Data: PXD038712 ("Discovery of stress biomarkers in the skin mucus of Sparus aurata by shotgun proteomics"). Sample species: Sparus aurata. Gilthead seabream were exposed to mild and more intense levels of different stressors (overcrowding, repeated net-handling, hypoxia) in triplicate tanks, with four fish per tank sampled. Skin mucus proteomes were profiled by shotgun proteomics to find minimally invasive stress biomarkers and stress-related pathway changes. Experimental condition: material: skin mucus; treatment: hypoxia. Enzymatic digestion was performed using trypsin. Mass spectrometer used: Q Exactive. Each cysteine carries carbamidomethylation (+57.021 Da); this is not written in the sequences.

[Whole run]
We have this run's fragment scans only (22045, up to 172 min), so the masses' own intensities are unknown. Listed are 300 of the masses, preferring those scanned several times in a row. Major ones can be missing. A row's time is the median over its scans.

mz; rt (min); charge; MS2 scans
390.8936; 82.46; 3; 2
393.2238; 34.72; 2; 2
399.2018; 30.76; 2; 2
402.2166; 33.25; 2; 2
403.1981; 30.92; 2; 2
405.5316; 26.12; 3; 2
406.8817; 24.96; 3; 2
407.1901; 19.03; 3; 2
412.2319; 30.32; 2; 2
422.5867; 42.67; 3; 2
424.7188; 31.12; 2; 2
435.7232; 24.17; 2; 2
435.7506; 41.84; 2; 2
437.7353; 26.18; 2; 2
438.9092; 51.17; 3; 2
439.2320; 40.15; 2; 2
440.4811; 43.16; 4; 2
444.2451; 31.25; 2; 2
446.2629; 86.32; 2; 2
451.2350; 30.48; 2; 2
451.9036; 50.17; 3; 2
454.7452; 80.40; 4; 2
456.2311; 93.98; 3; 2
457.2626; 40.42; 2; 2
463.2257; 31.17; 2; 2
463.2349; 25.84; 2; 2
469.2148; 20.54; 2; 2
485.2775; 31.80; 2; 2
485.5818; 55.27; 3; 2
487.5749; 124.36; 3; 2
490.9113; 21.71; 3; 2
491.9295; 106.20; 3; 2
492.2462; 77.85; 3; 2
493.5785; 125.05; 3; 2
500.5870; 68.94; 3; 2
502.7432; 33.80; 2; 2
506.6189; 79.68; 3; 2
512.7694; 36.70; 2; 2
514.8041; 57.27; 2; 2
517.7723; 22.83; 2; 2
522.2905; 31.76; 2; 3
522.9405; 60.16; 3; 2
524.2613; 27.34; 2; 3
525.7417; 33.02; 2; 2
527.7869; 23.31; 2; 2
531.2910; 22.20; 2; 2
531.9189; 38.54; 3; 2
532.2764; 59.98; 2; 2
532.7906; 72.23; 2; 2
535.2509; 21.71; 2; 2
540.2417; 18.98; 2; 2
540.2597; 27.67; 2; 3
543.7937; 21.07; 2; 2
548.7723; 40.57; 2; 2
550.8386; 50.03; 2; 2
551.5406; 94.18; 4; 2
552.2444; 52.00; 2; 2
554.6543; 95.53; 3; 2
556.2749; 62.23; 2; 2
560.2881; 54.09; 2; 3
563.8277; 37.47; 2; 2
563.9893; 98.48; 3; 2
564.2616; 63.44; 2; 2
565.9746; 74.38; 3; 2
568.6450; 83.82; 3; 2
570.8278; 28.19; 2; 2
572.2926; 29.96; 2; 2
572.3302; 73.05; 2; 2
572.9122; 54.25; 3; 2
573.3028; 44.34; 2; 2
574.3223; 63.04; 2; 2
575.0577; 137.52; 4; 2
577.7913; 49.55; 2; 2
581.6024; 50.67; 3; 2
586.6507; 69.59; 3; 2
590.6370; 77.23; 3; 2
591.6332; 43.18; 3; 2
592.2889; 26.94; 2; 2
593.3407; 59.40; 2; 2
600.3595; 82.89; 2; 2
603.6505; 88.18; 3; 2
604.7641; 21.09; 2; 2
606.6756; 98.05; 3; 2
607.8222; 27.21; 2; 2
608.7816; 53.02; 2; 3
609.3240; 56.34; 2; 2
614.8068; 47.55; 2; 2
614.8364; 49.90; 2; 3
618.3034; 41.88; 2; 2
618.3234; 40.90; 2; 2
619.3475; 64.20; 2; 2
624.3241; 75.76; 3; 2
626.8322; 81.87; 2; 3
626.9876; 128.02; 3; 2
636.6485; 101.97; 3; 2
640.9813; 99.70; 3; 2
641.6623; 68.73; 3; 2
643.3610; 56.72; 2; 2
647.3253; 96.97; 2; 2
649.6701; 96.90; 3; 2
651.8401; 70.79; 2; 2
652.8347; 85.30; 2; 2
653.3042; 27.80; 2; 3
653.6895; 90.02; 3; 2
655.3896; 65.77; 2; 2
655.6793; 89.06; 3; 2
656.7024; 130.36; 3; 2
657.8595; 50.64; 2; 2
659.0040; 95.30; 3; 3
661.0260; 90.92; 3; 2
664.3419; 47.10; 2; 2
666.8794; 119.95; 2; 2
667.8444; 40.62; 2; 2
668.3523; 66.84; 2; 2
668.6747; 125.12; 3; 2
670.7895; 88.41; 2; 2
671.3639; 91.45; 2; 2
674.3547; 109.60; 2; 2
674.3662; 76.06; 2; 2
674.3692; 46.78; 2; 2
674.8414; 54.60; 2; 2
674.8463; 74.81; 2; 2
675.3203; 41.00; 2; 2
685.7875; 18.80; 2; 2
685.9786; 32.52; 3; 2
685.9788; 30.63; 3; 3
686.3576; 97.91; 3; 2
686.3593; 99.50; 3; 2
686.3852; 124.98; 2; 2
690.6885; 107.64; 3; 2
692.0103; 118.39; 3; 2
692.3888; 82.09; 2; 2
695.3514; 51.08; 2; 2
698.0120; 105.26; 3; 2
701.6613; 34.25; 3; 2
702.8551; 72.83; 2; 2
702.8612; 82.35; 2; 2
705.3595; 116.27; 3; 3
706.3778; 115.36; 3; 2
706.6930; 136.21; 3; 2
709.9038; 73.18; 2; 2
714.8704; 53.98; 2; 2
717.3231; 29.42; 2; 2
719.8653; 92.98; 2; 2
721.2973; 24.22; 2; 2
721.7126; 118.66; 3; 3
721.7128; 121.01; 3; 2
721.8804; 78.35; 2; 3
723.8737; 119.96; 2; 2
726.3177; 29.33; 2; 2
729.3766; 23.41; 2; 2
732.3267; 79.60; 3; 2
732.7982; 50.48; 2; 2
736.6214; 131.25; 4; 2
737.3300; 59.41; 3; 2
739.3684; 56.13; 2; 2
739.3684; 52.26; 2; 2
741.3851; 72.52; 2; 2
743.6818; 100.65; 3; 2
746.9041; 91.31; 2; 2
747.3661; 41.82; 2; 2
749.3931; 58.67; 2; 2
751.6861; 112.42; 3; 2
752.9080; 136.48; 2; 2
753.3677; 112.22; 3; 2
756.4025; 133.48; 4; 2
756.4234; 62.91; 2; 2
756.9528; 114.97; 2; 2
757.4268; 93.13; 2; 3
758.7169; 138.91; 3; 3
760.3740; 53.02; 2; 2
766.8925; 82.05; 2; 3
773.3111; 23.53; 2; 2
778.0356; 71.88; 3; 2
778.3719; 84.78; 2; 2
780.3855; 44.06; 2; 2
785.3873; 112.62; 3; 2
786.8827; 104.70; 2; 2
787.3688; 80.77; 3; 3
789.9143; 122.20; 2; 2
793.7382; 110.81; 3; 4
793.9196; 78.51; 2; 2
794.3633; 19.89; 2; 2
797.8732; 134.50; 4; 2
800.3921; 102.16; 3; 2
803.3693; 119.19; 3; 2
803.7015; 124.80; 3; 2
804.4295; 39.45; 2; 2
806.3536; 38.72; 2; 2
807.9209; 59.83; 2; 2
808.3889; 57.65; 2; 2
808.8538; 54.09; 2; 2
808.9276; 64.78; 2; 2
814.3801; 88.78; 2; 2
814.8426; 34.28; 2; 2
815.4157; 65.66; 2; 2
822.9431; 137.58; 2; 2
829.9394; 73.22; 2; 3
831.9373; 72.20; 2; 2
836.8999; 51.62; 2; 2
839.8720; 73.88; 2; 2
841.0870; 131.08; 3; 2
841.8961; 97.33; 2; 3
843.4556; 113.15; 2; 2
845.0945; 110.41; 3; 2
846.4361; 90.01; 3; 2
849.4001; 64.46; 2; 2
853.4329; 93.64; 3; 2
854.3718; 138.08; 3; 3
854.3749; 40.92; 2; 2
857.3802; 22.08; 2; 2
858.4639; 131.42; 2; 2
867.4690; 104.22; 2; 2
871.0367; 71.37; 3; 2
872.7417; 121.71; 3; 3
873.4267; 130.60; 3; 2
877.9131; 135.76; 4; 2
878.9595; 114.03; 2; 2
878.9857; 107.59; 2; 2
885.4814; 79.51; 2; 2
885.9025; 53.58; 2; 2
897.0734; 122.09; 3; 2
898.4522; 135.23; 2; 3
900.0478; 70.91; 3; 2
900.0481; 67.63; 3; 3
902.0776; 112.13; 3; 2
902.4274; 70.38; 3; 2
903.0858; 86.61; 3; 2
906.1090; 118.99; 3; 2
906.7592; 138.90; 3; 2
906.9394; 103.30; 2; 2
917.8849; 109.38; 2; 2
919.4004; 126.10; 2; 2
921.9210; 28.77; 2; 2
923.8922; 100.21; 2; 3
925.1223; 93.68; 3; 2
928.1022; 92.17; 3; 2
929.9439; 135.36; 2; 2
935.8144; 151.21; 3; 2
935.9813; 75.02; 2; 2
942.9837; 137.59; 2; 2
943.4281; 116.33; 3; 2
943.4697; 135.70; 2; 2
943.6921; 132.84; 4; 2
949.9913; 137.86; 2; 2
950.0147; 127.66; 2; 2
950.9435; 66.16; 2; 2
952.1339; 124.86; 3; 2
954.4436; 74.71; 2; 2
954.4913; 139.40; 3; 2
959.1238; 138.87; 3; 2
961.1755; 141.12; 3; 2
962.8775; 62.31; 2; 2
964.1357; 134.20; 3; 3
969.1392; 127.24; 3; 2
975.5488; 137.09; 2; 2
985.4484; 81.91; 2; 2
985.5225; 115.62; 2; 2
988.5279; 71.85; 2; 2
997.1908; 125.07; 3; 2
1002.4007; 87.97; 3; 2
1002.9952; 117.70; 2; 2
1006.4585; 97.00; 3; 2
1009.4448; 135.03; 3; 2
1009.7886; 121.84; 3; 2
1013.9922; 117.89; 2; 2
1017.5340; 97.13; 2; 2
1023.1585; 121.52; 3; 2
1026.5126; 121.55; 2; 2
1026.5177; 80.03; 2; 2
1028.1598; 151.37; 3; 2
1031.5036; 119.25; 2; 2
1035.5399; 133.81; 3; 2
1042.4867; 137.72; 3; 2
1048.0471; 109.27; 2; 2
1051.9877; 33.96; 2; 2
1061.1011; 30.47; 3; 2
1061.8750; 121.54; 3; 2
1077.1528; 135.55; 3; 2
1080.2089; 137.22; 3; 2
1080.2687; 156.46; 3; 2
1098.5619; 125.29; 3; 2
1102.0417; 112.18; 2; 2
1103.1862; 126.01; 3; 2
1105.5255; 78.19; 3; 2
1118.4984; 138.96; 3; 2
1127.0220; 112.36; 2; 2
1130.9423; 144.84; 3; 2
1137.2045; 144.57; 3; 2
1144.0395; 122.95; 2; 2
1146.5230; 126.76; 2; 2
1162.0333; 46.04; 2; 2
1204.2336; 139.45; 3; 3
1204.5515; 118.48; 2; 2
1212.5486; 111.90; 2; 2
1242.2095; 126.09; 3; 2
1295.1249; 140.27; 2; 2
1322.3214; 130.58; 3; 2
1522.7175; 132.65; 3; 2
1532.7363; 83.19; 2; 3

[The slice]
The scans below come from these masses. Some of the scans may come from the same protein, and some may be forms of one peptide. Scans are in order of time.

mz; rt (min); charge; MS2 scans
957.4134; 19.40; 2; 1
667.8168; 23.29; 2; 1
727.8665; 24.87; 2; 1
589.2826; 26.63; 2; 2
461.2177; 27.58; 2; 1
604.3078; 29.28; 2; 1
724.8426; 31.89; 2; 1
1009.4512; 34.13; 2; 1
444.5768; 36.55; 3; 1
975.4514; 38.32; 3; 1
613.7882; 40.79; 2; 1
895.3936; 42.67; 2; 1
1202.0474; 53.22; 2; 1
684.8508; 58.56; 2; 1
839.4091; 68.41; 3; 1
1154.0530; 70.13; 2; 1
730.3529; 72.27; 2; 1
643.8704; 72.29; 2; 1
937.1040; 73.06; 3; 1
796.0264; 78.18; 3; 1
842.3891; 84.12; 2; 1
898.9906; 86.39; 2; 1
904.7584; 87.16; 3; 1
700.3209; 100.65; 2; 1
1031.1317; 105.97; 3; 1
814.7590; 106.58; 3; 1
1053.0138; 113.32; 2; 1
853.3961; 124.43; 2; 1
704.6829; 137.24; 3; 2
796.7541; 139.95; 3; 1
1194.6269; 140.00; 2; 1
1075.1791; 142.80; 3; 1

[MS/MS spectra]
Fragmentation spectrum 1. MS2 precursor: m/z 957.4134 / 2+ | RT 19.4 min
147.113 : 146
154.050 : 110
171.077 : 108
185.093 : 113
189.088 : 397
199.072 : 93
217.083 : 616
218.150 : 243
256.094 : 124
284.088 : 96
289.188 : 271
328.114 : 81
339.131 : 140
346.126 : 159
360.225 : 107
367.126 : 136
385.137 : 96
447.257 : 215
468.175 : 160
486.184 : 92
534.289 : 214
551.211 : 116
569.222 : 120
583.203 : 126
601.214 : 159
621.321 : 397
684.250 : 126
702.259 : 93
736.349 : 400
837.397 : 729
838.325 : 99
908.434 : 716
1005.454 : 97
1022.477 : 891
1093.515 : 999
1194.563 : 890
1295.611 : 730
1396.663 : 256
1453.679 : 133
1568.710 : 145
Peptide call: SEEDLCCPVCRDVFK (prob. 90%)
Ions assigned: 147.113 -> y1 +K, 1453.679 -> y11, 1568.710 -> y12 +D, 217.083 -> b2 +SE, 346.126 -> b3 +E, 199.072 -> b2-H2O, 328.114 -> b3-H2O, 189.088 -> a2

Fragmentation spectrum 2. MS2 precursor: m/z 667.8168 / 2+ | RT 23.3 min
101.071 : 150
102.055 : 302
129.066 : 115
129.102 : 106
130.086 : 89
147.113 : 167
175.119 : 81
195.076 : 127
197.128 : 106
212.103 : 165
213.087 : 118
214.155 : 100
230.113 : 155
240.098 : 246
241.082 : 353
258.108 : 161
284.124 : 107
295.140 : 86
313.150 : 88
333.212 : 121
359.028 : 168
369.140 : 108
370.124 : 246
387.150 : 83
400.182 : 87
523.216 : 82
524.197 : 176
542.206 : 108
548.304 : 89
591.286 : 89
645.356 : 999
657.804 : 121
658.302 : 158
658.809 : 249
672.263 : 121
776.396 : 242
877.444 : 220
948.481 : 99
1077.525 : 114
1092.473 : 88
Peptide call: QEEATMPSQSVK (prob. 99%)
Ions assigned: 147.113 -> y1 +K, 333.212 -> y3 +SV, 548.304 -> y5 +SQ, 645.356 -> y6 +P, 776.396 -> y7 +M, 877.444 -> y8 +T, 948.481 -> y9 +A, 1077.525 -> y10 +E, 258.108 -> b2 +QE, 387.150 -> b3 +E, 129.102 -> y1-H2O, 130.086 -> y1-NH3, 240.098 -> b2-H2O, 241.082 -> b2-NH3, 369.140 -> b3-H2O, 370.124 -> b3-NH3, 542.206 -> b5-NH3, 672.263 -> b6-H2O, 101.071 -> a1, 230.113 -> a2, 658.809 -> precursor-H2O 2+, 295.140 -> int. PSQ-H2O, 313.150 -> int. PSQ, 400.182 -> int. PSQS, 102.055 -> imm. E

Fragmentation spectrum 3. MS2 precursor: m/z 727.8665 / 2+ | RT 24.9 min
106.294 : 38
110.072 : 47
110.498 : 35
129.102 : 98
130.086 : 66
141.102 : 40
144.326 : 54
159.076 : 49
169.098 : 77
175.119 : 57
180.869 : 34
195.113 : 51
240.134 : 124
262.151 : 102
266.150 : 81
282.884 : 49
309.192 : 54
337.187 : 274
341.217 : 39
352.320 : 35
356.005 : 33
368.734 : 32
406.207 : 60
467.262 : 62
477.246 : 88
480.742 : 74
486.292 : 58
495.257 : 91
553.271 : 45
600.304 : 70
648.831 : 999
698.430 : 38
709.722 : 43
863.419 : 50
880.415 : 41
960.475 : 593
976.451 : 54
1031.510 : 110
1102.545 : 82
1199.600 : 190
Peptide call: SAPPAAPSGATGVESR (prob. 99%)
Ions assigned: 175.119 -> y1 +R, 262.151 -> y2 +S, 863.419 -> y9, 960.475 -> y10 +P, 480.742 -> y10 2+, 1031.510 -> y11 +A, 1102.545 -> y12 +A, 1199.600 -> y13 +P, 600.304 -> y13 2+, 648.831 -> y14 2+ +P, 159.076 -> b2 +SA, 495.257 -> b6, 406.207 -> b5-H2O, 477.246 -> b6-H2O, 467.262 -> a6, 141.102 -> int. AP-CO, 169.098 -> int. AP, 195.113 -> int. PP, 240.134 -> int. PAA, 266.150 -> int. APP, 337.187 -> int. APPA

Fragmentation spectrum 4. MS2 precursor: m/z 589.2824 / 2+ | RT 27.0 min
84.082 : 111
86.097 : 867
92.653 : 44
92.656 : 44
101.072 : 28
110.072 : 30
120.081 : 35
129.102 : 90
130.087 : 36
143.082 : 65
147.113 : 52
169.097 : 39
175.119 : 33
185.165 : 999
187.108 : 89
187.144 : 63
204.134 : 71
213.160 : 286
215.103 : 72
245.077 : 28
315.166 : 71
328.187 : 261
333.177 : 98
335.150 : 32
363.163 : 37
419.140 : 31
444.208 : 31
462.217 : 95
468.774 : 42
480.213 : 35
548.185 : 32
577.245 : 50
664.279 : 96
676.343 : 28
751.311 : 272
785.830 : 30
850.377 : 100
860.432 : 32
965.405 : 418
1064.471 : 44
Peptide call: LVDVSSDEEGK (prob. 99%)
Ions assigned: 147.113 -> y1 +K, 204.134 -> y2 +G, 333.177 -> y3 +E, 462.217 -> y4 +E, 577.245 -> y5 +D, 664.279 -> y6 +S, 751.311 -> y7 +S, 850.377 -> y8 +V, 965.405 -> y9 +D, 1064.471 -> y10 +V, 213.160 -> b2 +LV, 328.187 -> b3 +D, 129.102 -> y1-H2O, 130.087 -> y1-NH3, 187.108 -> y2-NH3, 315.166 -> y3-H2O, 444.208 -> y4-H2O, 185.165 -> a2, 215.103 -> int. VD, 245.077 -> int. DE, 419.140 -> int. SSDE, 84.082 -> imm. K-NH3, 86.097 -> imm. L/I

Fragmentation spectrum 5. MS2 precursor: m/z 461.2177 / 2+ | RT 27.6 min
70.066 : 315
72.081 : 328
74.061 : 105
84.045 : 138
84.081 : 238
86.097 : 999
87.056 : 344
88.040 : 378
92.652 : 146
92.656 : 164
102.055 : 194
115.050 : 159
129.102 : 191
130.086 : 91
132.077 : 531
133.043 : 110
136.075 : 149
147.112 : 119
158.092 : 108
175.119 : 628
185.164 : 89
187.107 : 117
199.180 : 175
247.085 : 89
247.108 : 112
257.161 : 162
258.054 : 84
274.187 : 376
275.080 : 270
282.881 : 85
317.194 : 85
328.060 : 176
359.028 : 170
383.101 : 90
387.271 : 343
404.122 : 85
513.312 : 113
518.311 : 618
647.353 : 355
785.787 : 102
Peptide call: NCEMIVR (prob. 99%)
Ions assigned: 175.119 -> y1 +R, 274.187 -> y2 +V, 387.271 -> y3 +I, 518.311 -> y4 +M, 647.353 -> y5 +E, 275.080 -> b2 +NC, 404.122 -> b3 +E, 158.092 -> y1-NH3, 257.161 -> y2-NH3, 258.054 -> b2-NH3, 87.056 -> a1, 247.085 -> a2, 72.081 -> imm. V, 84.045 -> imm. E-H2O, 86.097 -> imm. L/I, 102.055 -> imm. E, 133.043 -> imm. C(cam)

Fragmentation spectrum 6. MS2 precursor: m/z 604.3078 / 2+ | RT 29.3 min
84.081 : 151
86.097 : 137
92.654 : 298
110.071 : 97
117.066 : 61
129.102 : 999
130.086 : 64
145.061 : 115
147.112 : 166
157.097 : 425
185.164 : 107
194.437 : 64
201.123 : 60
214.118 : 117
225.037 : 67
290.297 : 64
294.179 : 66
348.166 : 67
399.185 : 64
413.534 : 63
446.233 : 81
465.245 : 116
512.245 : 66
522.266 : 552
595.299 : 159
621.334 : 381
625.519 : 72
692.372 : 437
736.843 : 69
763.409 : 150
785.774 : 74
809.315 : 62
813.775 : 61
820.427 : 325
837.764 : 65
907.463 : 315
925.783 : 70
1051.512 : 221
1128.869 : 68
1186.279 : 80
Peptide call: GVGSSGAAVGGGGFK (prob. 99%)
Ions assigned: 147.112 -> y1 +K, 294.179 -> y2 +F, 465.245 -> y5 +GGG, 522.266 -> y6 +G, 621.334 -> y7 +V, 692.372 -> y8 +A, 763.409 -> y9 +A, 820.427 -> y10 +G, 907.463 -> y11 +S, 1051.512 -> y13 +GS, 157.097 -> b2 +GV, 214.118 -> b3 +G, 130.086 -> y1-NH3, 129.102 -> a2, 595.299 -> precursor-H2O 2+, 117.066 -> int. GS-CO, 145.061 -> int. GS, 84.081 -> imm. K-NH3

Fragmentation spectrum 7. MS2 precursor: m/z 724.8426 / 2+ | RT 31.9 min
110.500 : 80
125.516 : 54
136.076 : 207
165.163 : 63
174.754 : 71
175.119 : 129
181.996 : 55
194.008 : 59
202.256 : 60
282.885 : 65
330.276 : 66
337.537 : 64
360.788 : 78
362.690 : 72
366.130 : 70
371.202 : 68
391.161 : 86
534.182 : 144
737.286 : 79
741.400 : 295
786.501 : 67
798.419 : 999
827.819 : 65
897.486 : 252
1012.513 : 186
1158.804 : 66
Peptide call: EGSYDVGPQNQVR (prob. 90%)
Ions assigned: 175.119 -> y1 +R, 741.400 -> y6, 371.202 -> y6 2+, 798.419 -> y7 +G, 897.486 -> y8 +V, 1012.513 -> y9 +D, 362.690 -> y6-NH3 2+, 534.182 -> b5-H2O, 366.130 -> int. SYD, 136.076 -> imm. Y

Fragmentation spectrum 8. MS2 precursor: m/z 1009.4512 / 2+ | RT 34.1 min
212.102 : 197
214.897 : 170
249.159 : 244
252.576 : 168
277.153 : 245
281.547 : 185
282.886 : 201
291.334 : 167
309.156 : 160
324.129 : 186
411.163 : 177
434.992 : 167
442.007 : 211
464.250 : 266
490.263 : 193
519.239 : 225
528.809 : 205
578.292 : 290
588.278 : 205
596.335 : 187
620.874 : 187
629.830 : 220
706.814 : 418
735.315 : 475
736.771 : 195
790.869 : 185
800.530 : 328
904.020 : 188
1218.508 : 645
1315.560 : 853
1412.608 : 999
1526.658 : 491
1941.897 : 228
Peptide call: LYGSAGGPPPEGAESEQDEK (prob. 90%)
Ions assigned: 519.239 -> y4, 735.315 -> y6 +SE, 1218.508 -> y11, 1315.560 -> y12 +P, 1412.608 -> y13 +P, 706.814 -> y13 2+, 1526.658 -> y15 +GG, 277.153 -> b2 +LY, 588.278 -> b7-H2O, 249.159 -> a2, 212.102 -> int. GGP, 309.156 -> int. GGPP

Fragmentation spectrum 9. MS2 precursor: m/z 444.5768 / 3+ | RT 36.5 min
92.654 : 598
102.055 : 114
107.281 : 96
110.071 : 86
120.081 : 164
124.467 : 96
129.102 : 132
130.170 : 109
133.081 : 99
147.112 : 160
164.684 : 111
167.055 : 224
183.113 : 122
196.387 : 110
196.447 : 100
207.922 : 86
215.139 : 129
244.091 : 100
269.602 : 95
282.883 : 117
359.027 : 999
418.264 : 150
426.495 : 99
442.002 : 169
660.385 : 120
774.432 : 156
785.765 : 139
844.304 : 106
Peptide call: TLSQQEEQLKK (prob. 80%)
Ions assigned: 147.112 -> y1 +K, 774.432 -> y6, 215.139 -> b2 +TL, 129.102 -> y1-H2O, 102.055 -> imm. E

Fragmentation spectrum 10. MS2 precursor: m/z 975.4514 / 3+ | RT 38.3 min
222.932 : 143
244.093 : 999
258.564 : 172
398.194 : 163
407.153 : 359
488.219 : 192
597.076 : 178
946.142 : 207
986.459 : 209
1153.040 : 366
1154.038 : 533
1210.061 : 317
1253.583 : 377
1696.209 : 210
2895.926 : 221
Peptide call: DQYVNPNSQTSLGQEKPSEQESTETK (prob. 60%)
Ions assigned: 1153.040 -> y21 2+, 1210.061 -> y22 2+ +N, 244.093 -> b2 +DQ, 407.153 -> b3 +Y, 488.219 -> b4-H2O

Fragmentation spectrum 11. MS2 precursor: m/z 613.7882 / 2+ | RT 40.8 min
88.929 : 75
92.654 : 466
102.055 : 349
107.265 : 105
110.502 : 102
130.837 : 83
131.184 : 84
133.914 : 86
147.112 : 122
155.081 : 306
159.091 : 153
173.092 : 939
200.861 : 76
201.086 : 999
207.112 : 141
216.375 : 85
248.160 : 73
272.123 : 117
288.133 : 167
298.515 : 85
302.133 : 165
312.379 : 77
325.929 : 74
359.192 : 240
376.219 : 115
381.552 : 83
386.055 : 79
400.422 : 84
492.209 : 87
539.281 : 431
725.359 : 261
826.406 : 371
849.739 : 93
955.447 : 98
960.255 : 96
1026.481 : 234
Peptide call: AEAETWYQTK (prob. 99%)
Ions assigned: 147.112 -> y1 +K, 248.160 -> y2 +T, 376.219 -> y3 +Q, 539.281 -> y4 +Y, 725.359 -> y5 +W, 826.406 -> y6 +T, 955.447 -> y7 +E, 1026.481 -> y8 +A, 201.086 -> b2 +AE, 272.123 -> b3 +A, 359.192 -> y3-NH3, 173.092 -> a2, 288.133 -> int. TW, 302.133 -> int. AET, 102.055 -> imm. E, 159.091 -> imm. W

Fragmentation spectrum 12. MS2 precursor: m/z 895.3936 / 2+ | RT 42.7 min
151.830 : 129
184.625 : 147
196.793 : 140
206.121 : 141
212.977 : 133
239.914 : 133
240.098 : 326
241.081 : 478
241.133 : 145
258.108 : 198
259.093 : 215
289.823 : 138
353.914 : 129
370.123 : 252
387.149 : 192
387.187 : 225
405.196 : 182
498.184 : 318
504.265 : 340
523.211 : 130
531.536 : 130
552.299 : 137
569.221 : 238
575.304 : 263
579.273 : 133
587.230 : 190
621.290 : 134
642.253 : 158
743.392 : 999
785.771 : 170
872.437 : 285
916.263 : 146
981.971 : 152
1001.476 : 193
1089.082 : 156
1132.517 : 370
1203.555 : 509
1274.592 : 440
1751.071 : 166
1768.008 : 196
Peptide call: EEEQAAMEEPAAVEEK (prob. 99%)
Ions assigned: 405.196 -> y3 +EEK, 504.265 -> y4 +V, 575.304 -> y5 +A, 743.392 -> y7 +PA, 872.437 -> y8 +E, 1001.476 -> y9 +E, 1132.517 -> y10 +M, 1203.555 -> y11 +A, 1274.592 -> y12 +A, 259.093 -> b2 +EE, 587.230 -> b5 +EQA, 387.187 -> y3-H2O, 241.081 -> b2-H2O, 370.123 -> b3-H2O, 498.184 -> b4-H2O, 569.221 -> b5-H2O, 240.098 -> int. EQ-H2O, 258.108 -> int. EQ, 387.149 -> int. EEQ

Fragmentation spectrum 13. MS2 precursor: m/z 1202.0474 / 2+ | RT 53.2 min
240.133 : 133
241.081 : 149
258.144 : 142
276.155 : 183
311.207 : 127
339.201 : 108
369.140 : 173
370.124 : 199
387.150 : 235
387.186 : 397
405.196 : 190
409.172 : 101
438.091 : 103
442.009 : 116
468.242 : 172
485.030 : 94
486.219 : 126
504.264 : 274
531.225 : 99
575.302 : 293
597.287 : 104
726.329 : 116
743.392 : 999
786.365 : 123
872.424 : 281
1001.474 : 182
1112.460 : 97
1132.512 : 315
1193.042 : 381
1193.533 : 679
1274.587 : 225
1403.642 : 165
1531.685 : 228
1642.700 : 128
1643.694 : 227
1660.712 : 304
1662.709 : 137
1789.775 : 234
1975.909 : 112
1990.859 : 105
Relative to scan 12, the neutral mass is about 613.31 Da heavier. Recurring here: scan 12's y3, y4, y5, y7, y8, y9, y10 and y12.
Peptide call: QEEVKEEEQAAMEEPAAVEEK (prob. 99%)
Ions assigned: 276.155 -> y2 +EK, 405.196 -> y3 +E, 504.264 -> y4 +V, 575.302 -> y5 +A, 743.392 -> y7 +PA, 872.424 -> y8 +E, 1001.474 -> y9 +E, 1132.512 -> y10 +M, 1274.587 -> y12 +AA, 1789.775 -> y16, 387.150 -> b3 +QEE, 486.219 -> b4 +V, 1660.712 -> b14, 258.144 -> y2-H2O, 387.186 -> y3-H2O, 241.081 -> b2-NH3, 369.140 -> b3-H2O, 370.124 -> b3-NH3, 597.287 -> b5-NH3, 726.329 -> b6-NH3, 1112.460 -> b9-NH3, 1642.700 -> b14-H2O, 1193.042 -> precursor-H2O 2+, 1193.533 -> precursor-NH3 2+, 240.133 -> int. PAA, 339.201 -> int. PAAV, 468.242 -> int. PAAVE, 1643.694 -> b14-H2O isotope

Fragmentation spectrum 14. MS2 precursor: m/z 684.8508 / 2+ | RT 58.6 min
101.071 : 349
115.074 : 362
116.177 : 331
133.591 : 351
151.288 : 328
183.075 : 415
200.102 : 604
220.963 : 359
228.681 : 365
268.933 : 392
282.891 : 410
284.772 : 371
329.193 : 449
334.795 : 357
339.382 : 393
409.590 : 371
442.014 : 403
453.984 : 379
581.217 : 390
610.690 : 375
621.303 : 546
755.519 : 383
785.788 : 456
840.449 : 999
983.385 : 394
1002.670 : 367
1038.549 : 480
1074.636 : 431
Peptide call: AQMPTPETALPGR (prob. 90%)
Ions assigned: 329.193 -> y3 +PGR, 840.449 -> y8, 1038.549 -> y10 +PT, 200.102 -> b2 +AQ, 183.075 -> b2-NH3, 101.071 -> imm. Q

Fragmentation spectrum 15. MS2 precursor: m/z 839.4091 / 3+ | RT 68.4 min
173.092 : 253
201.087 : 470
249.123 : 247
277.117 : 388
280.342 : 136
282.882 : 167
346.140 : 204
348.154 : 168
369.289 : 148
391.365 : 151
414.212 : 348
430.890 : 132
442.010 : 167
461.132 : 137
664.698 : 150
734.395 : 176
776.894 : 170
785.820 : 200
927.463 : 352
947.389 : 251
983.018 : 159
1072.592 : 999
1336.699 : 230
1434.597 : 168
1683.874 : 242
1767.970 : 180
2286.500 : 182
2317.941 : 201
Peptide call: AEFESVSSGASQTYPIQCSALRK (prob. 90%)
Ions assigned: 734.395 -> y6, 1072.592 -> y9 +PIQ, 1336.699 -> y11 +TY, 927.463 -> y17 2+, 201.087 -> b2 +AE, 348.154 -> b3 +F, 173.092 -> a2

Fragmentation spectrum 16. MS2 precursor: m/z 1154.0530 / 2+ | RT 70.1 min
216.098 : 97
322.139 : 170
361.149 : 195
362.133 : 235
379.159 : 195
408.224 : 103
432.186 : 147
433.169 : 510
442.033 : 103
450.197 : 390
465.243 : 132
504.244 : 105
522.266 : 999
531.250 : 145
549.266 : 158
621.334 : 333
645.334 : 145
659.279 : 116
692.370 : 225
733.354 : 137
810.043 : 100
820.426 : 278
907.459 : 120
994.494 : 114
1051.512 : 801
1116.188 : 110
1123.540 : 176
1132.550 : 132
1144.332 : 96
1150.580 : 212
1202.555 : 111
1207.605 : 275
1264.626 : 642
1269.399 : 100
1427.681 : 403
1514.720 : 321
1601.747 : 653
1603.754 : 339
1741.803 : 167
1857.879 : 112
Peptide call: QSYAVRSSYGGVGSSGAAVGGGGFK picked at isotope +1 (prob. 90%)
Ions assigned: 408.224 -> y4, 465.243 -> y5 +G, 522.266 -> y6 +G, 621.334 -> y7 +V, 692.370 -> y8 +A, 820.426 -> y10 +GA, 907.459 -> y11 +S, 994.494 -> y12 +S, 1051.512 -> y13 +G, 1150.580 -> y14 +V, 1207.605 -> y15 +G, 1264.626 -> y16 +G, 1427.681 -> y17 +Y, 1514.720 -> y18 +S, 1601.747 -> y19 +S, 216.098 -> b2 +QS, 379.159 -> b3 +Y, 450.197 -> b4 +A, 549.266 -> b5 +V, 361.149 -> b3-H2O, 362.133 -> b3-NH3, 432.186 -> b4-H2O, 433.169 -> b4-NH3, 531.250 -> b5-H2O, 322.139 -> int. SYA

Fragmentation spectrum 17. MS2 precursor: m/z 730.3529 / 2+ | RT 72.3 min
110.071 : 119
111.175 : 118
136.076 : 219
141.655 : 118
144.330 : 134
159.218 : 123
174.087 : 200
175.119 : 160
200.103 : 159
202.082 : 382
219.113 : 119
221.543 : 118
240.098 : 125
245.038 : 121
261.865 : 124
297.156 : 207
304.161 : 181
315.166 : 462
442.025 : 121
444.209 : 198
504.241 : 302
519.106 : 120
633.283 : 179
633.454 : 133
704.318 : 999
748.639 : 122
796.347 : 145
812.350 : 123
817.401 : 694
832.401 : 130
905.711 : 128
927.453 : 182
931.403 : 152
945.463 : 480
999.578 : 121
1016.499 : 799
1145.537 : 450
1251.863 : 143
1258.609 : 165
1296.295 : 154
Peptide call: NSLEAQIAEAEER (prob. 99%)
Ions assigned: 175.119 -> y1 +R, 304.161 -> y2 +E, 504.241 -> y4 +AE, 633.283 -> y5 +E, 704.318 -> y6 +A, 817.401 -> y7 +I, 945.463 -> y8 +Q, 1016.499 -> y9 +A, 1145.537 -> y10 +E, 202.082 -> b2 +NS, 315.166 -> b3 +L, 444.209 -> b4 +E, 927.453 -> y8-H2O, 297.156 -> b3-H2O, 174.087 -> a2, 200.103 -> int. AQ

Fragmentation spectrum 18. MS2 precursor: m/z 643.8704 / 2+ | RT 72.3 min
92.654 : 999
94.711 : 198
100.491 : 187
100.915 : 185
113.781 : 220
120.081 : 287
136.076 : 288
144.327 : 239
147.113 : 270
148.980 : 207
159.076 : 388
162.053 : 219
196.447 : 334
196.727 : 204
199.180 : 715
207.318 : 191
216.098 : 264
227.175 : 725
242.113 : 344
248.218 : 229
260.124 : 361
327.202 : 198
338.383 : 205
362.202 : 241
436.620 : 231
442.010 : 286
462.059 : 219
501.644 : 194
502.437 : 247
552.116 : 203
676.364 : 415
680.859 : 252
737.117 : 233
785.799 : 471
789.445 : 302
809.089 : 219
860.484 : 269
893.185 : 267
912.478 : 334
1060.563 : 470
Peptide call: LLAEALSQVSQK (prob. 99%)
Ions assigned: 147.113 -> y1 +K, 362.202 -> y3 +SQ, 676.364 -> y6 +SQV, 789.445 -> y7 +L, 860.484 -> y8 +A, 1060.563 -> y10 +AE, 227.175 -> b2 +LL, 199.180 -> a2

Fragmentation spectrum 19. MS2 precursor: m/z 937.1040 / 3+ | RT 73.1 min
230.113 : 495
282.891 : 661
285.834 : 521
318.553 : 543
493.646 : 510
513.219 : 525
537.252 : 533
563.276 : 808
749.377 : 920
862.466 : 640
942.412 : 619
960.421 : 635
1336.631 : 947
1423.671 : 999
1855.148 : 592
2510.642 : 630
Peptide call: TQSQEDLSAPSELSGSTDNLSVNSNTK (prob. 90%)
Ions assigned: 563.276 -> y5, 749.377 -> y7 +SV, 862.466 -> y8 +L, 1336.631 -> y13, 1423.671 -> y14 +S, 230.113 -> b2 +TQ, 960.421 -> b9, 942.412 -> b9-H2O

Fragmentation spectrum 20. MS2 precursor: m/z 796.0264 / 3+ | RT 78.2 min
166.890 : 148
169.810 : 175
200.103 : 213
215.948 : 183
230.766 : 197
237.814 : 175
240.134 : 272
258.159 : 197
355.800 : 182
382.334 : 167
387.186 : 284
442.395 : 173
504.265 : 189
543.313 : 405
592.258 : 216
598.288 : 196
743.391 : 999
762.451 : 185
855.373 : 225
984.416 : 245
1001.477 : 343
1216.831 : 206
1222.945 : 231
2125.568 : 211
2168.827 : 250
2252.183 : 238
Against scan 13, the neutral mass is about 17.02 Da lighter. Recurring here: that scan's y4, y7 and y9.
Peptide call: [Gln->pyro-Glu]-QEEVKEEEQAAMEEPAAVEEK (prob. 90%)
Ions assigned: 504.265 -> y4, 743.391 -> y7 +PAA, 1001.477 -> y9 +EE, 855.373 -> b7, 984.416 -> b8 +E, 592.258 -> b10 2+ +QA, 387.186 -> y3-H2O, 240.134 -> int. PAA

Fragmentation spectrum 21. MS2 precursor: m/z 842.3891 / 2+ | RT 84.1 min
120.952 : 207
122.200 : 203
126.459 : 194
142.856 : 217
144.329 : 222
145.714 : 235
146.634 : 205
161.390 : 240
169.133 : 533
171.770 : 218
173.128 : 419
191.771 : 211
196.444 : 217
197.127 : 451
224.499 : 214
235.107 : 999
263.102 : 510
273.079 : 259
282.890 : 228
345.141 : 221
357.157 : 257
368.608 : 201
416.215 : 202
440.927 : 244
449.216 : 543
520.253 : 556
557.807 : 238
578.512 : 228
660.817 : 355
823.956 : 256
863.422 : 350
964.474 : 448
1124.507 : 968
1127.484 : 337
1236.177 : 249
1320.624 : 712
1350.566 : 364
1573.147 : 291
Peptide call: DFTPVCTTELACAAK (prob. 99%)
Ions assigned: 449.216 -> y4, 520.253 -> y5 +A, 863.422 -> y8 +TEL, 964.474 -> y9 +T, 1124.507 -> y10 +C, 1320.624 -> y12 +PV, 660.817 -> y12 2+, 263.102 -> b2 +DF, 235.107 -> a2, 169.133 -> int. PV-CO, 197.127 -> int. PV, 357.157 -> int. PVC

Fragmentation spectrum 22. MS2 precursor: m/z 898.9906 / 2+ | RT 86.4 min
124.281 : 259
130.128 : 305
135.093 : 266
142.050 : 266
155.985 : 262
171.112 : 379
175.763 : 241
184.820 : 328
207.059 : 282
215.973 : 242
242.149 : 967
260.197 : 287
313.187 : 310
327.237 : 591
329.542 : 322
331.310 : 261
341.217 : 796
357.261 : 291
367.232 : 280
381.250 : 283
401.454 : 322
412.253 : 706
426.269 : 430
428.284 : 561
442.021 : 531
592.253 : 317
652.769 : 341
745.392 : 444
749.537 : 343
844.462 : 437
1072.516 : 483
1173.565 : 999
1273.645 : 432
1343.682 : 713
Peptide call: LGAIVAVTGDGVNDSPALK (prob. 85%)
Ions assigned: 260.197 -> y2 +LK, 428.284 -> y4 +PA, 1072.516 -> y11, 1173.565 -> y12 +T, 1343.682 -> y14 +AV, 171.112 -> b2 +LG, 242.149 -> b3 +A, 341.217 -> int. GAIV

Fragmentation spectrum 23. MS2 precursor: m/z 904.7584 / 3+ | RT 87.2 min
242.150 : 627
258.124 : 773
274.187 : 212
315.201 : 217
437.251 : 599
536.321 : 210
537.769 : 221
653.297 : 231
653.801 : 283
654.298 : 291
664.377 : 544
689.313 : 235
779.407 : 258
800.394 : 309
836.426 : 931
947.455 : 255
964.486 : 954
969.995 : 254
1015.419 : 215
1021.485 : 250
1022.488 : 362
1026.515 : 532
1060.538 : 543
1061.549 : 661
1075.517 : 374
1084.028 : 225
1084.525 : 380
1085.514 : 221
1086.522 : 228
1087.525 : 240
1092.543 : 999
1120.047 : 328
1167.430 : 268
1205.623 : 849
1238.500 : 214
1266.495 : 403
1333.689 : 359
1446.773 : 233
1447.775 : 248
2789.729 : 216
Peptide call: TGSDNADNGGNAAVLQLQQGDQVYVR + a sodium ion in place of a proton (+21.982 Da) (site open) (prob. 90%)
Ions assigned: 274.187 -> y2 +VR, 437.251 -> y3 +Y, 536.321 -> y4 +V, 664.377 -> y5 +Q, 779.407 -> y6 +D, 836.426 -> y7 +G, 964.486 -> y8 +Q, 1092.543 -> y9 +Q, 1205.623 -> y10 +L, 1333.689 -> y11 +Q, 1446.773 -> y12 +L, 1084.028 -> y20 2+, 1167.430 -> b13, 1266.495 -> b14 +V, 947.455 -> y8-NH3, 1075.517 -> y9-NH3, 537.769 -> y9-H2O 2+, 1238.500 -> a14, 242.150 -> int. LQ, 1084.525 -> y20 2+ isotope, 1447.775 -> y12 isotope

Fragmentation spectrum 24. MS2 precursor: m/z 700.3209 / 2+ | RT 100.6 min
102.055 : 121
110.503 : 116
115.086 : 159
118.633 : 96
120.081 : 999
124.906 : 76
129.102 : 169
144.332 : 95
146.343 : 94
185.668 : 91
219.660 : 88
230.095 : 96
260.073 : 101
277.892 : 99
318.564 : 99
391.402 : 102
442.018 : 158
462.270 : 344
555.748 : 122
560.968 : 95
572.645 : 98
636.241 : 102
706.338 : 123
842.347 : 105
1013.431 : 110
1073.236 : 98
Peptide call: AAFPCFDEPAFK (prob. 90%)
Ions assigned: 462.270 -> y4, 706.338 -> y6 +DE, 1013.431 -> y8 +CF, 555.748 -> y9 2+ +P, 129.102 -> y1-H2O, 115.086 -> a2, 102.055 -> imm. E, 120.081 -> imm. F

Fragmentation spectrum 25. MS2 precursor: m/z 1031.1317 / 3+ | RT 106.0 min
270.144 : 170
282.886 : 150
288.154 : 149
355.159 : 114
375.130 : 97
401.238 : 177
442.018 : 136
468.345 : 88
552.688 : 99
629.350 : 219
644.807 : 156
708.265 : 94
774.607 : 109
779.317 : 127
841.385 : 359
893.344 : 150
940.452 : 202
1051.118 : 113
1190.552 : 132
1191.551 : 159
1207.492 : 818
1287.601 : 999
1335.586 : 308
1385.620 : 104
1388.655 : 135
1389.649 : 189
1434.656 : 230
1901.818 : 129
Peptide call: QTSMN[Deamidated]YNAYGLESSRTPSYVSCSFGGVK (prob. 25%) or QTSMNYN[Deamidated]AYGLESSRTPSYVSCSFGGVK (prob. 20%) or QTSMNYNAYGLESSRTPSYVSCSFGGVK picked at isotope +1 (prob. 10%)
Deamidation and a 13C precursor both add about 1 Da.
Ions assigned under the best match: 841.385 -> y8, 940.452 -> y9 +V, 1190.552 -> y11 +SY, 1287.601 -> y12 +P, 1388.655 -> y13 +T, 1901.818 -> b17, 708.265 -> b6-H2O, 893.344 -> b8-H2O, 1191.551 -> y11 isotope, 1389.649 -> y13 isotope

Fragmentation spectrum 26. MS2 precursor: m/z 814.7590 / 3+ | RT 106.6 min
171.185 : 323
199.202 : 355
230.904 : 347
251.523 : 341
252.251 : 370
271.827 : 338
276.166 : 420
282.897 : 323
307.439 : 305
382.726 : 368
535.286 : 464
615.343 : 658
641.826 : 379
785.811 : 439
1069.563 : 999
Peptide call: AANSSLPVASVATGFPAGQTPLETR (prob. 60%)
Ions assigned: 276.166 -> y2 +TR, 615.343 -> y5 +PLE, 1069.563 -> y10, 535.286 -> y10 2+

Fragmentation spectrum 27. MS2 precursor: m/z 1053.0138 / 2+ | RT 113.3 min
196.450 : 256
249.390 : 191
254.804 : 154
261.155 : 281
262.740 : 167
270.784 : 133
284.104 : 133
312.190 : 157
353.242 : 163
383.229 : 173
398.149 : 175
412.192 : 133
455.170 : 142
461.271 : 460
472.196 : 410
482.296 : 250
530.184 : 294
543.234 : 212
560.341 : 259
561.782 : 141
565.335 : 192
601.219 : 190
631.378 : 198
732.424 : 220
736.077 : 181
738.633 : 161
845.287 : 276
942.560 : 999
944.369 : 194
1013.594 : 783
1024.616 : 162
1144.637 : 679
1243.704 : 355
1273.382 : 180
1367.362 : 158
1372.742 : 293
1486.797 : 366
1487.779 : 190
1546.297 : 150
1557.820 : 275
Peptide call: GGMGGGMANEVMAPITAVTVNK (prob. 99%)
Ions assigned: 261.155 -> y2 +NK, 461.271 -> y4 +TV, 560.341 -> y5 +V, 631.378 -> y6 +A, 732.424 -> y7 +T, 942.560 -> y9 +PI, 1013.594 -> y10 +A, 1144.637 -> y11 +M, 1243.704 -> y12 +V, 1372.742 -> y13 +E, 1486.797 -> y14 +N, 1557.820 -> y15 +A, 530.184 -> b7-H2O, 601.219 -> b8-H2O, 845.287 -> b10-NH3, 944.369 -> b11-NH3, 312.190 -> int. PIT, 383.229 -> int. APIT, 482.296 -> int. PITAV

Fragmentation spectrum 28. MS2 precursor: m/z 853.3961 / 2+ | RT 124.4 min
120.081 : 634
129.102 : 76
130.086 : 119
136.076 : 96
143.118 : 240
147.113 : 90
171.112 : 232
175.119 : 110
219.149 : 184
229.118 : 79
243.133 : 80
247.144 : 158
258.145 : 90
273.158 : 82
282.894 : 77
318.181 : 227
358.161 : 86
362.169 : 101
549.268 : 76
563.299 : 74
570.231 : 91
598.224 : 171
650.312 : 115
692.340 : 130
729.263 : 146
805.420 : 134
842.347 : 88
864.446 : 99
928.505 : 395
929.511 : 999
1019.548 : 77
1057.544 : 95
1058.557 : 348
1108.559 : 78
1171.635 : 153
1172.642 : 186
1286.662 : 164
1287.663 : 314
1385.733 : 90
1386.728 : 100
Peptide call: [Gln->pyro-Glu]-QFSDHMLTITWSEK (prob. 90%)
Ions assigned: 147.113 -> y1 +K, 549.268 -> y4 +WSE, 650.312 -> y5 +T, 864.446 -> y7 +TI, 1108.559 -> y9 +ML, 598.224 -> b5, 729.263 -> b6 +M, 842.347 -> b7 +L, 129.102 -> y1-H2O, 130.086 -> y1-NH3, 258.145 -> y2-H2O, 570.231 -> a5, 120.081 -> imm. F
Probable second peptide in the scan: GLGTDEDTLIEVMASR (2+, m/z 853.92): 171.112 -> b2, 175.119 -> y1, 563.299 -> y5, 692.340 -> y6, 805.420 -> y7, 1019.548 -> y9

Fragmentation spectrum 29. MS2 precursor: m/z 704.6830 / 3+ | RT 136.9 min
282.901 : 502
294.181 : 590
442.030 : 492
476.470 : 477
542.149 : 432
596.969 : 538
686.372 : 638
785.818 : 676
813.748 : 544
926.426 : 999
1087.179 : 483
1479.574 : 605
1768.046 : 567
Peptide call: LKLESDLQQMTGMVEDFK (prob. 60%)
Ions assigned: 294.181 -> y2 +FK, 926.426 -> y8, 686.372 -> b6

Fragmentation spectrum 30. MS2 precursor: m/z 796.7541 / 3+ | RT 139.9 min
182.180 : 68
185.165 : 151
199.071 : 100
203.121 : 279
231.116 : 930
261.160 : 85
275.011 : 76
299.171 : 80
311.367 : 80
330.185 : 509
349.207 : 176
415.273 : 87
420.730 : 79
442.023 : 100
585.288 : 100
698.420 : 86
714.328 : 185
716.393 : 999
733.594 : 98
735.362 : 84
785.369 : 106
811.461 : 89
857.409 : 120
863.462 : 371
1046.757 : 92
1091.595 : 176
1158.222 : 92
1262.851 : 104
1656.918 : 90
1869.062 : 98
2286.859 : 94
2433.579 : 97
Peptide call: VMVIPSLSEAEAANLFPNGVTTK (prob. 60%)
Ions assigned: 349.207 -> y3 +TTK, 716.393 -> y7, 863.462 -> y8 +F, 231.116 -> b2 +VM, 330.185 -> b3 +V, 203.121 -> a2, 261.160 -> int. LF, 299.171 -> int. ANL, 585.288 -> int. PSLSEA

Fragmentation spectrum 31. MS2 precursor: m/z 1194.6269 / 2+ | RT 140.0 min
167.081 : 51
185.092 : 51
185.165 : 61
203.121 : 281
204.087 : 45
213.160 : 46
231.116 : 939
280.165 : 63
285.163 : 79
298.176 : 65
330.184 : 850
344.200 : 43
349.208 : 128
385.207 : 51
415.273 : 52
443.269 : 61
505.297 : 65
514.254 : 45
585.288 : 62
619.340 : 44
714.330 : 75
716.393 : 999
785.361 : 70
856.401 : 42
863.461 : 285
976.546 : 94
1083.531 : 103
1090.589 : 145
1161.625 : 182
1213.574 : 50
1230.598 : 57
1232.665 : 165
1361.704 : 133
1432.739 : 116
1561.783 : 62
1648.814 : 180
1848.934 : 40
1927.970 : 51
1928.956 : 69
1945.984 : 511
Peptide call: VMVIPSLSEAEAANLFPNGVTTK (prob. 99%)
Ions assigned: 349.208 -> y3 +TTK, 505.297 -> y5 +GV, 619.340 -> y6 +N, 716.393 -> y7 +P, 863.461 -> y8 +F, 976.546 -> y9 +L, 1090.589 -> y10 +N, 1161.625 -> y11 +A, 1232.665 -> y12 +A, 1361.704 -> y13 +E, 1432.739 -> y14 +A, 1561.783 -> y15 +E, 1648.814 -> y16 +S, 1848.934 -> y18 +SL, 1945.984 -> y19 +P, 231.116 -> b2 +VM, 330.184 -> b3 +V, 443.269 -> b4 +I, 1927.970 -> y19-H2O, 1928.956 -> y19-NH3, 203.121 -> a2, 415.273 -> a4, 167.081 -> int. PS-H2O, 185.092 -> int. PS, 185.165 -> int. VI-CO, 213.160 -> int. VI, 280.165 -> int. IPS-H2O, 298.176 -> int. IPS, 344.200 -> int. MVI, 385.207 -> int. PSLS, 514.254 -> int. PSLSE, 585.288 -> int. PSLSEA

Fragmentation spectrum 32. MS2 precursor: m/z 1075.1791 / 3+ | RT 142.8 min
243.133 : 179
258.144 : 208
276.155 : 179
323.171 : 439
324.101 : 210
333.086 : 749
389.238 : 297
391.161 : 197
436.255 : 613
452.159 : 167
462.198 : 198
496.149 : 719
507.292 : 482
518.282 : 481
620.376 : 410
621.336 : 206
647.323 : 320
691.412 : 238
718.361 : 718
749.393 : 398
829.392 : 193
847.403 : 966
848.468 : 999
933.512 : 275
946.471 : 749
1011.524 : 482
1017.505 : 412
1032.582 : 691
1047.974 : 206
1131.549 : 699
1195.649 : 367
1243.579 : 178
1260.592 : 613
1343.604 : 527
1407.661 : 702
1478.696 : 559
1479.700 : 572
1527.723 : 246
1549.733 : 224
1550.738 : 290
Peptide call: ALPPQIANGAVYCGDFAAFENAVEAEELEK (prob. 99%)
Ions assigned: 276.155 -> y2 +EK, 389.238 -> y3 +L, 518.282 -> y4 +E, 647.323 -> y5 +E, 718.361 -> y6 +A, 847.403 -> y7 +E, 946.471 -> y8 +V, 1017.505 -> y9 +A, 1131.549 -> y10 +N, 1260.592 -> y11 +E, 1407.661 -> y12 +F, 1478.696 -> y13 +A, 1549.733 -> y14 +A, 507.292 -> b5, 620.376 -> b6 +I, 691.412 -> b7 +A, 933.512 -> b10 +NGA, 1032.582 -> b11 +V, 1195.649 -> b12 +Y, 1527.723 -> b15 +CGD, 258.144 -> y2-H2O, 829.392 -> y7-H2O, 243.133 -> int. EL, 323.171 -> int. PPQ, 324.101 -> int. YC, 333.086 -> int. CGD, 391.161 -> int. FEN, 436.255 -> int. LPPQ, 462.198 -> int. AFEN, 496.149 -> int. YCGD, 621.336 -> int. PPQIAN, 1479.700 -> y13 isotope, 1550.738 -> y14 isotope

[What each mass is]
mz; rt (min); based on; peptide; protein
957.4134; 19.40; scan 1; SEEDLCCPVCRDVFK; a variant or close relative of Tripartite motif containing 35-12 (A0A671XGQ8)
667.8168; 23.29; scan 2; QEEATMPSQSVK; EHD1
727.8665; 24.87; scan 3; SAPPAAPSGATGVESR; CC2D1A
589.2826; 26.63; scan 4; LVDVSSDEEGK; SH3 domain-binding glutamic acid-rich-like protein 3 (A0A671VR41)
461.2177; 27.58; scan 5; NCEMIVR; Complement C1q-like protein 4 (A0A671VX03)
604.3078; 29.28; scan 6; GVGSSGAAVGGGGFK; Keratin, type II cytoskeletal 8-like (A0A671XHD7) (or a close relative)
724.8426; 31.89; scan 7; EGSYDVGPQNQVR; Complement C3-like (A0A671YQN5)
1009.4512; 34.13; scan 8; LYGSAGGPPPEGAESEQDEK; HSPA5
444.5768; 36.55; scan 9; TLSQQEEQLKK (uncertain); TPR, if the peptide is right
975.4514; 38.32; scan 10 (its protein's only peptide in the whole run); DQYVNPNSQTSLGQEKPSEQESTETK (uncertain); ARFGEF1, if the peptide is right (rests on one peptide)
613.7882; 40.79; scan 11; AEAETWYQTK; Keratin, type II cytoskeletal 8-like (A0A671XHD7) (or a close relative)
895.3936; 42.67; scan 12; EEEQAAMEEPAAVEEK; Keratin, type II cytoskeletal 8-like (A0A671XHD7) (or a close relative)
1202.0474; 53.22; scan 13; QEEVKEEEQAAMEEPAAVEEK; Keratin, type II cytoskeletal 8-like (A0A671XHD7) (or a close relative)
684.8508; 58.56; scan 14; AQMPTPETALPGR; msraa
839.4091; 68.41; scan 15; AEFESVSSGASQTYPIQCSALRK; eif5a2
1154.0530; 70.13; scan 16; QSYAVRSSYGGVGSSGAAVGGGGFK picked at isotope +1; Keratin, type II cytoskeletal 8-like (A0A671XHD7) (or a close relative)
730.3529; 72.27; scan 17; NSLEAQIAEAEER; Keratin, type II cytoskeletal 8-like (A0A671XHD7) (or a close relative)
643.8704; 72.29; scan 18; LLAEALSQVSQK; PRKCD
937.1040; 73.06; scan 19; TQSQEDLSAPSELSGSTDNLSVNSNTK; apol1
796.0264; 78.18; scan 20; [Gln->pyro-Glu]-QEEVKEEEQAAMEEPAAVEEK; Keratin, type II cytoskeletal 8-like (A0A671XHD7) (or a close relative)
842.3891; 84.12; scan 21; DFTPVCTTELACAAK; prdx6
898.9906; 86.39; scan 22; LGAIVAVTGDGVNDSPALK; atp1a3b
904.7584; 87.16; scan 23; TGSDNADNGGNAAVLQLQQGDQVYVR with a sodium ion in place of a proton (+21.982 Da); the site is not settled; Complement C1q-like protein 4 (A0A671VX03)
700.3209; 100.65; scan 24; AAFPCFDEPAFK; ERAP1
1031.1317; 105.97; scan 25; QTSMN[Deamidated]YNAYGLESSRTPSYVSCSFGGVK (only a guess); Keratin, type II cytoskeletal 8-like (A0A671XHD7) (or a close relative), if the peptide is right
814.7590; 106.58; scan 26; AANSSLPVASVATGFPAGQTPLETR (uncertain); DERA, if the peptide is right
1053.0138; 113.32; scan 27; GGMGGGMANEVMAPITAVTVNK; Keratin, type II cytoskeletal 8-like (A0A671XHD7) (or a close relative)
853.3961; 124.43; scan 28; [Gln->pyro-Glu]-QFSDHMLTITWSEK; BCAT2
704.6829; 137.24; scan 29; LKLESDLQQMTGMVEDFK (uncertain); Keratin, type II cytoskeletal 8-like (A0A671XHD7) (or a close relative), if the peptide is right
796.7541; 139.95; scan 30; VMVIPSLSEAEAANLFPNGVTTK (uncertain); prdx6, if the peptide is right
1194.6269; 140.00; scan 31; VMVIPSLSEAEAANLFPNGVTTK; prdx6
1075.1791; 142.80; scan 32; ALPPQIANGAVYCGDFAAFENAVEAEELEK; SH3 domain-binding glutamic acid-rich-like protein 3 (A0A671VR41)

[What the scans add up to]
- Scans 4 and 32: 2 peptides of SH3 domain-binding glutamic acid-rich-like protein 3 (zgc:153284, A0A671VR41). These scans cover residues 36-46 and 58-87 of its 91 residues.
- Scans 5 and 23: 2 peptides of Complement C1q-like protein 4 (LOC115589661, A0A671VX03). These scans cover residues 79-85 and 91-116 of its 138 residues.
- Scans 6, 11, 12, 13, 16, 17, 20 and 27: 7 peptides of Keratin, type II cytoskeletal 8-like (LOC115583920, A0A671XHD7). These scans cover residues 68-92, 118-139, 345-354, 398-410 and 578-598 of its 613 residues. Scans 25 and 29 may belong here too.
- Scans 21 and 31: 2 peptides of Peroxiredoxin-6 (prdx6, A0A671V7L5). These scans cover residues 41-55 and 185-207 of its 229 residues. Scan 30 may belong here too.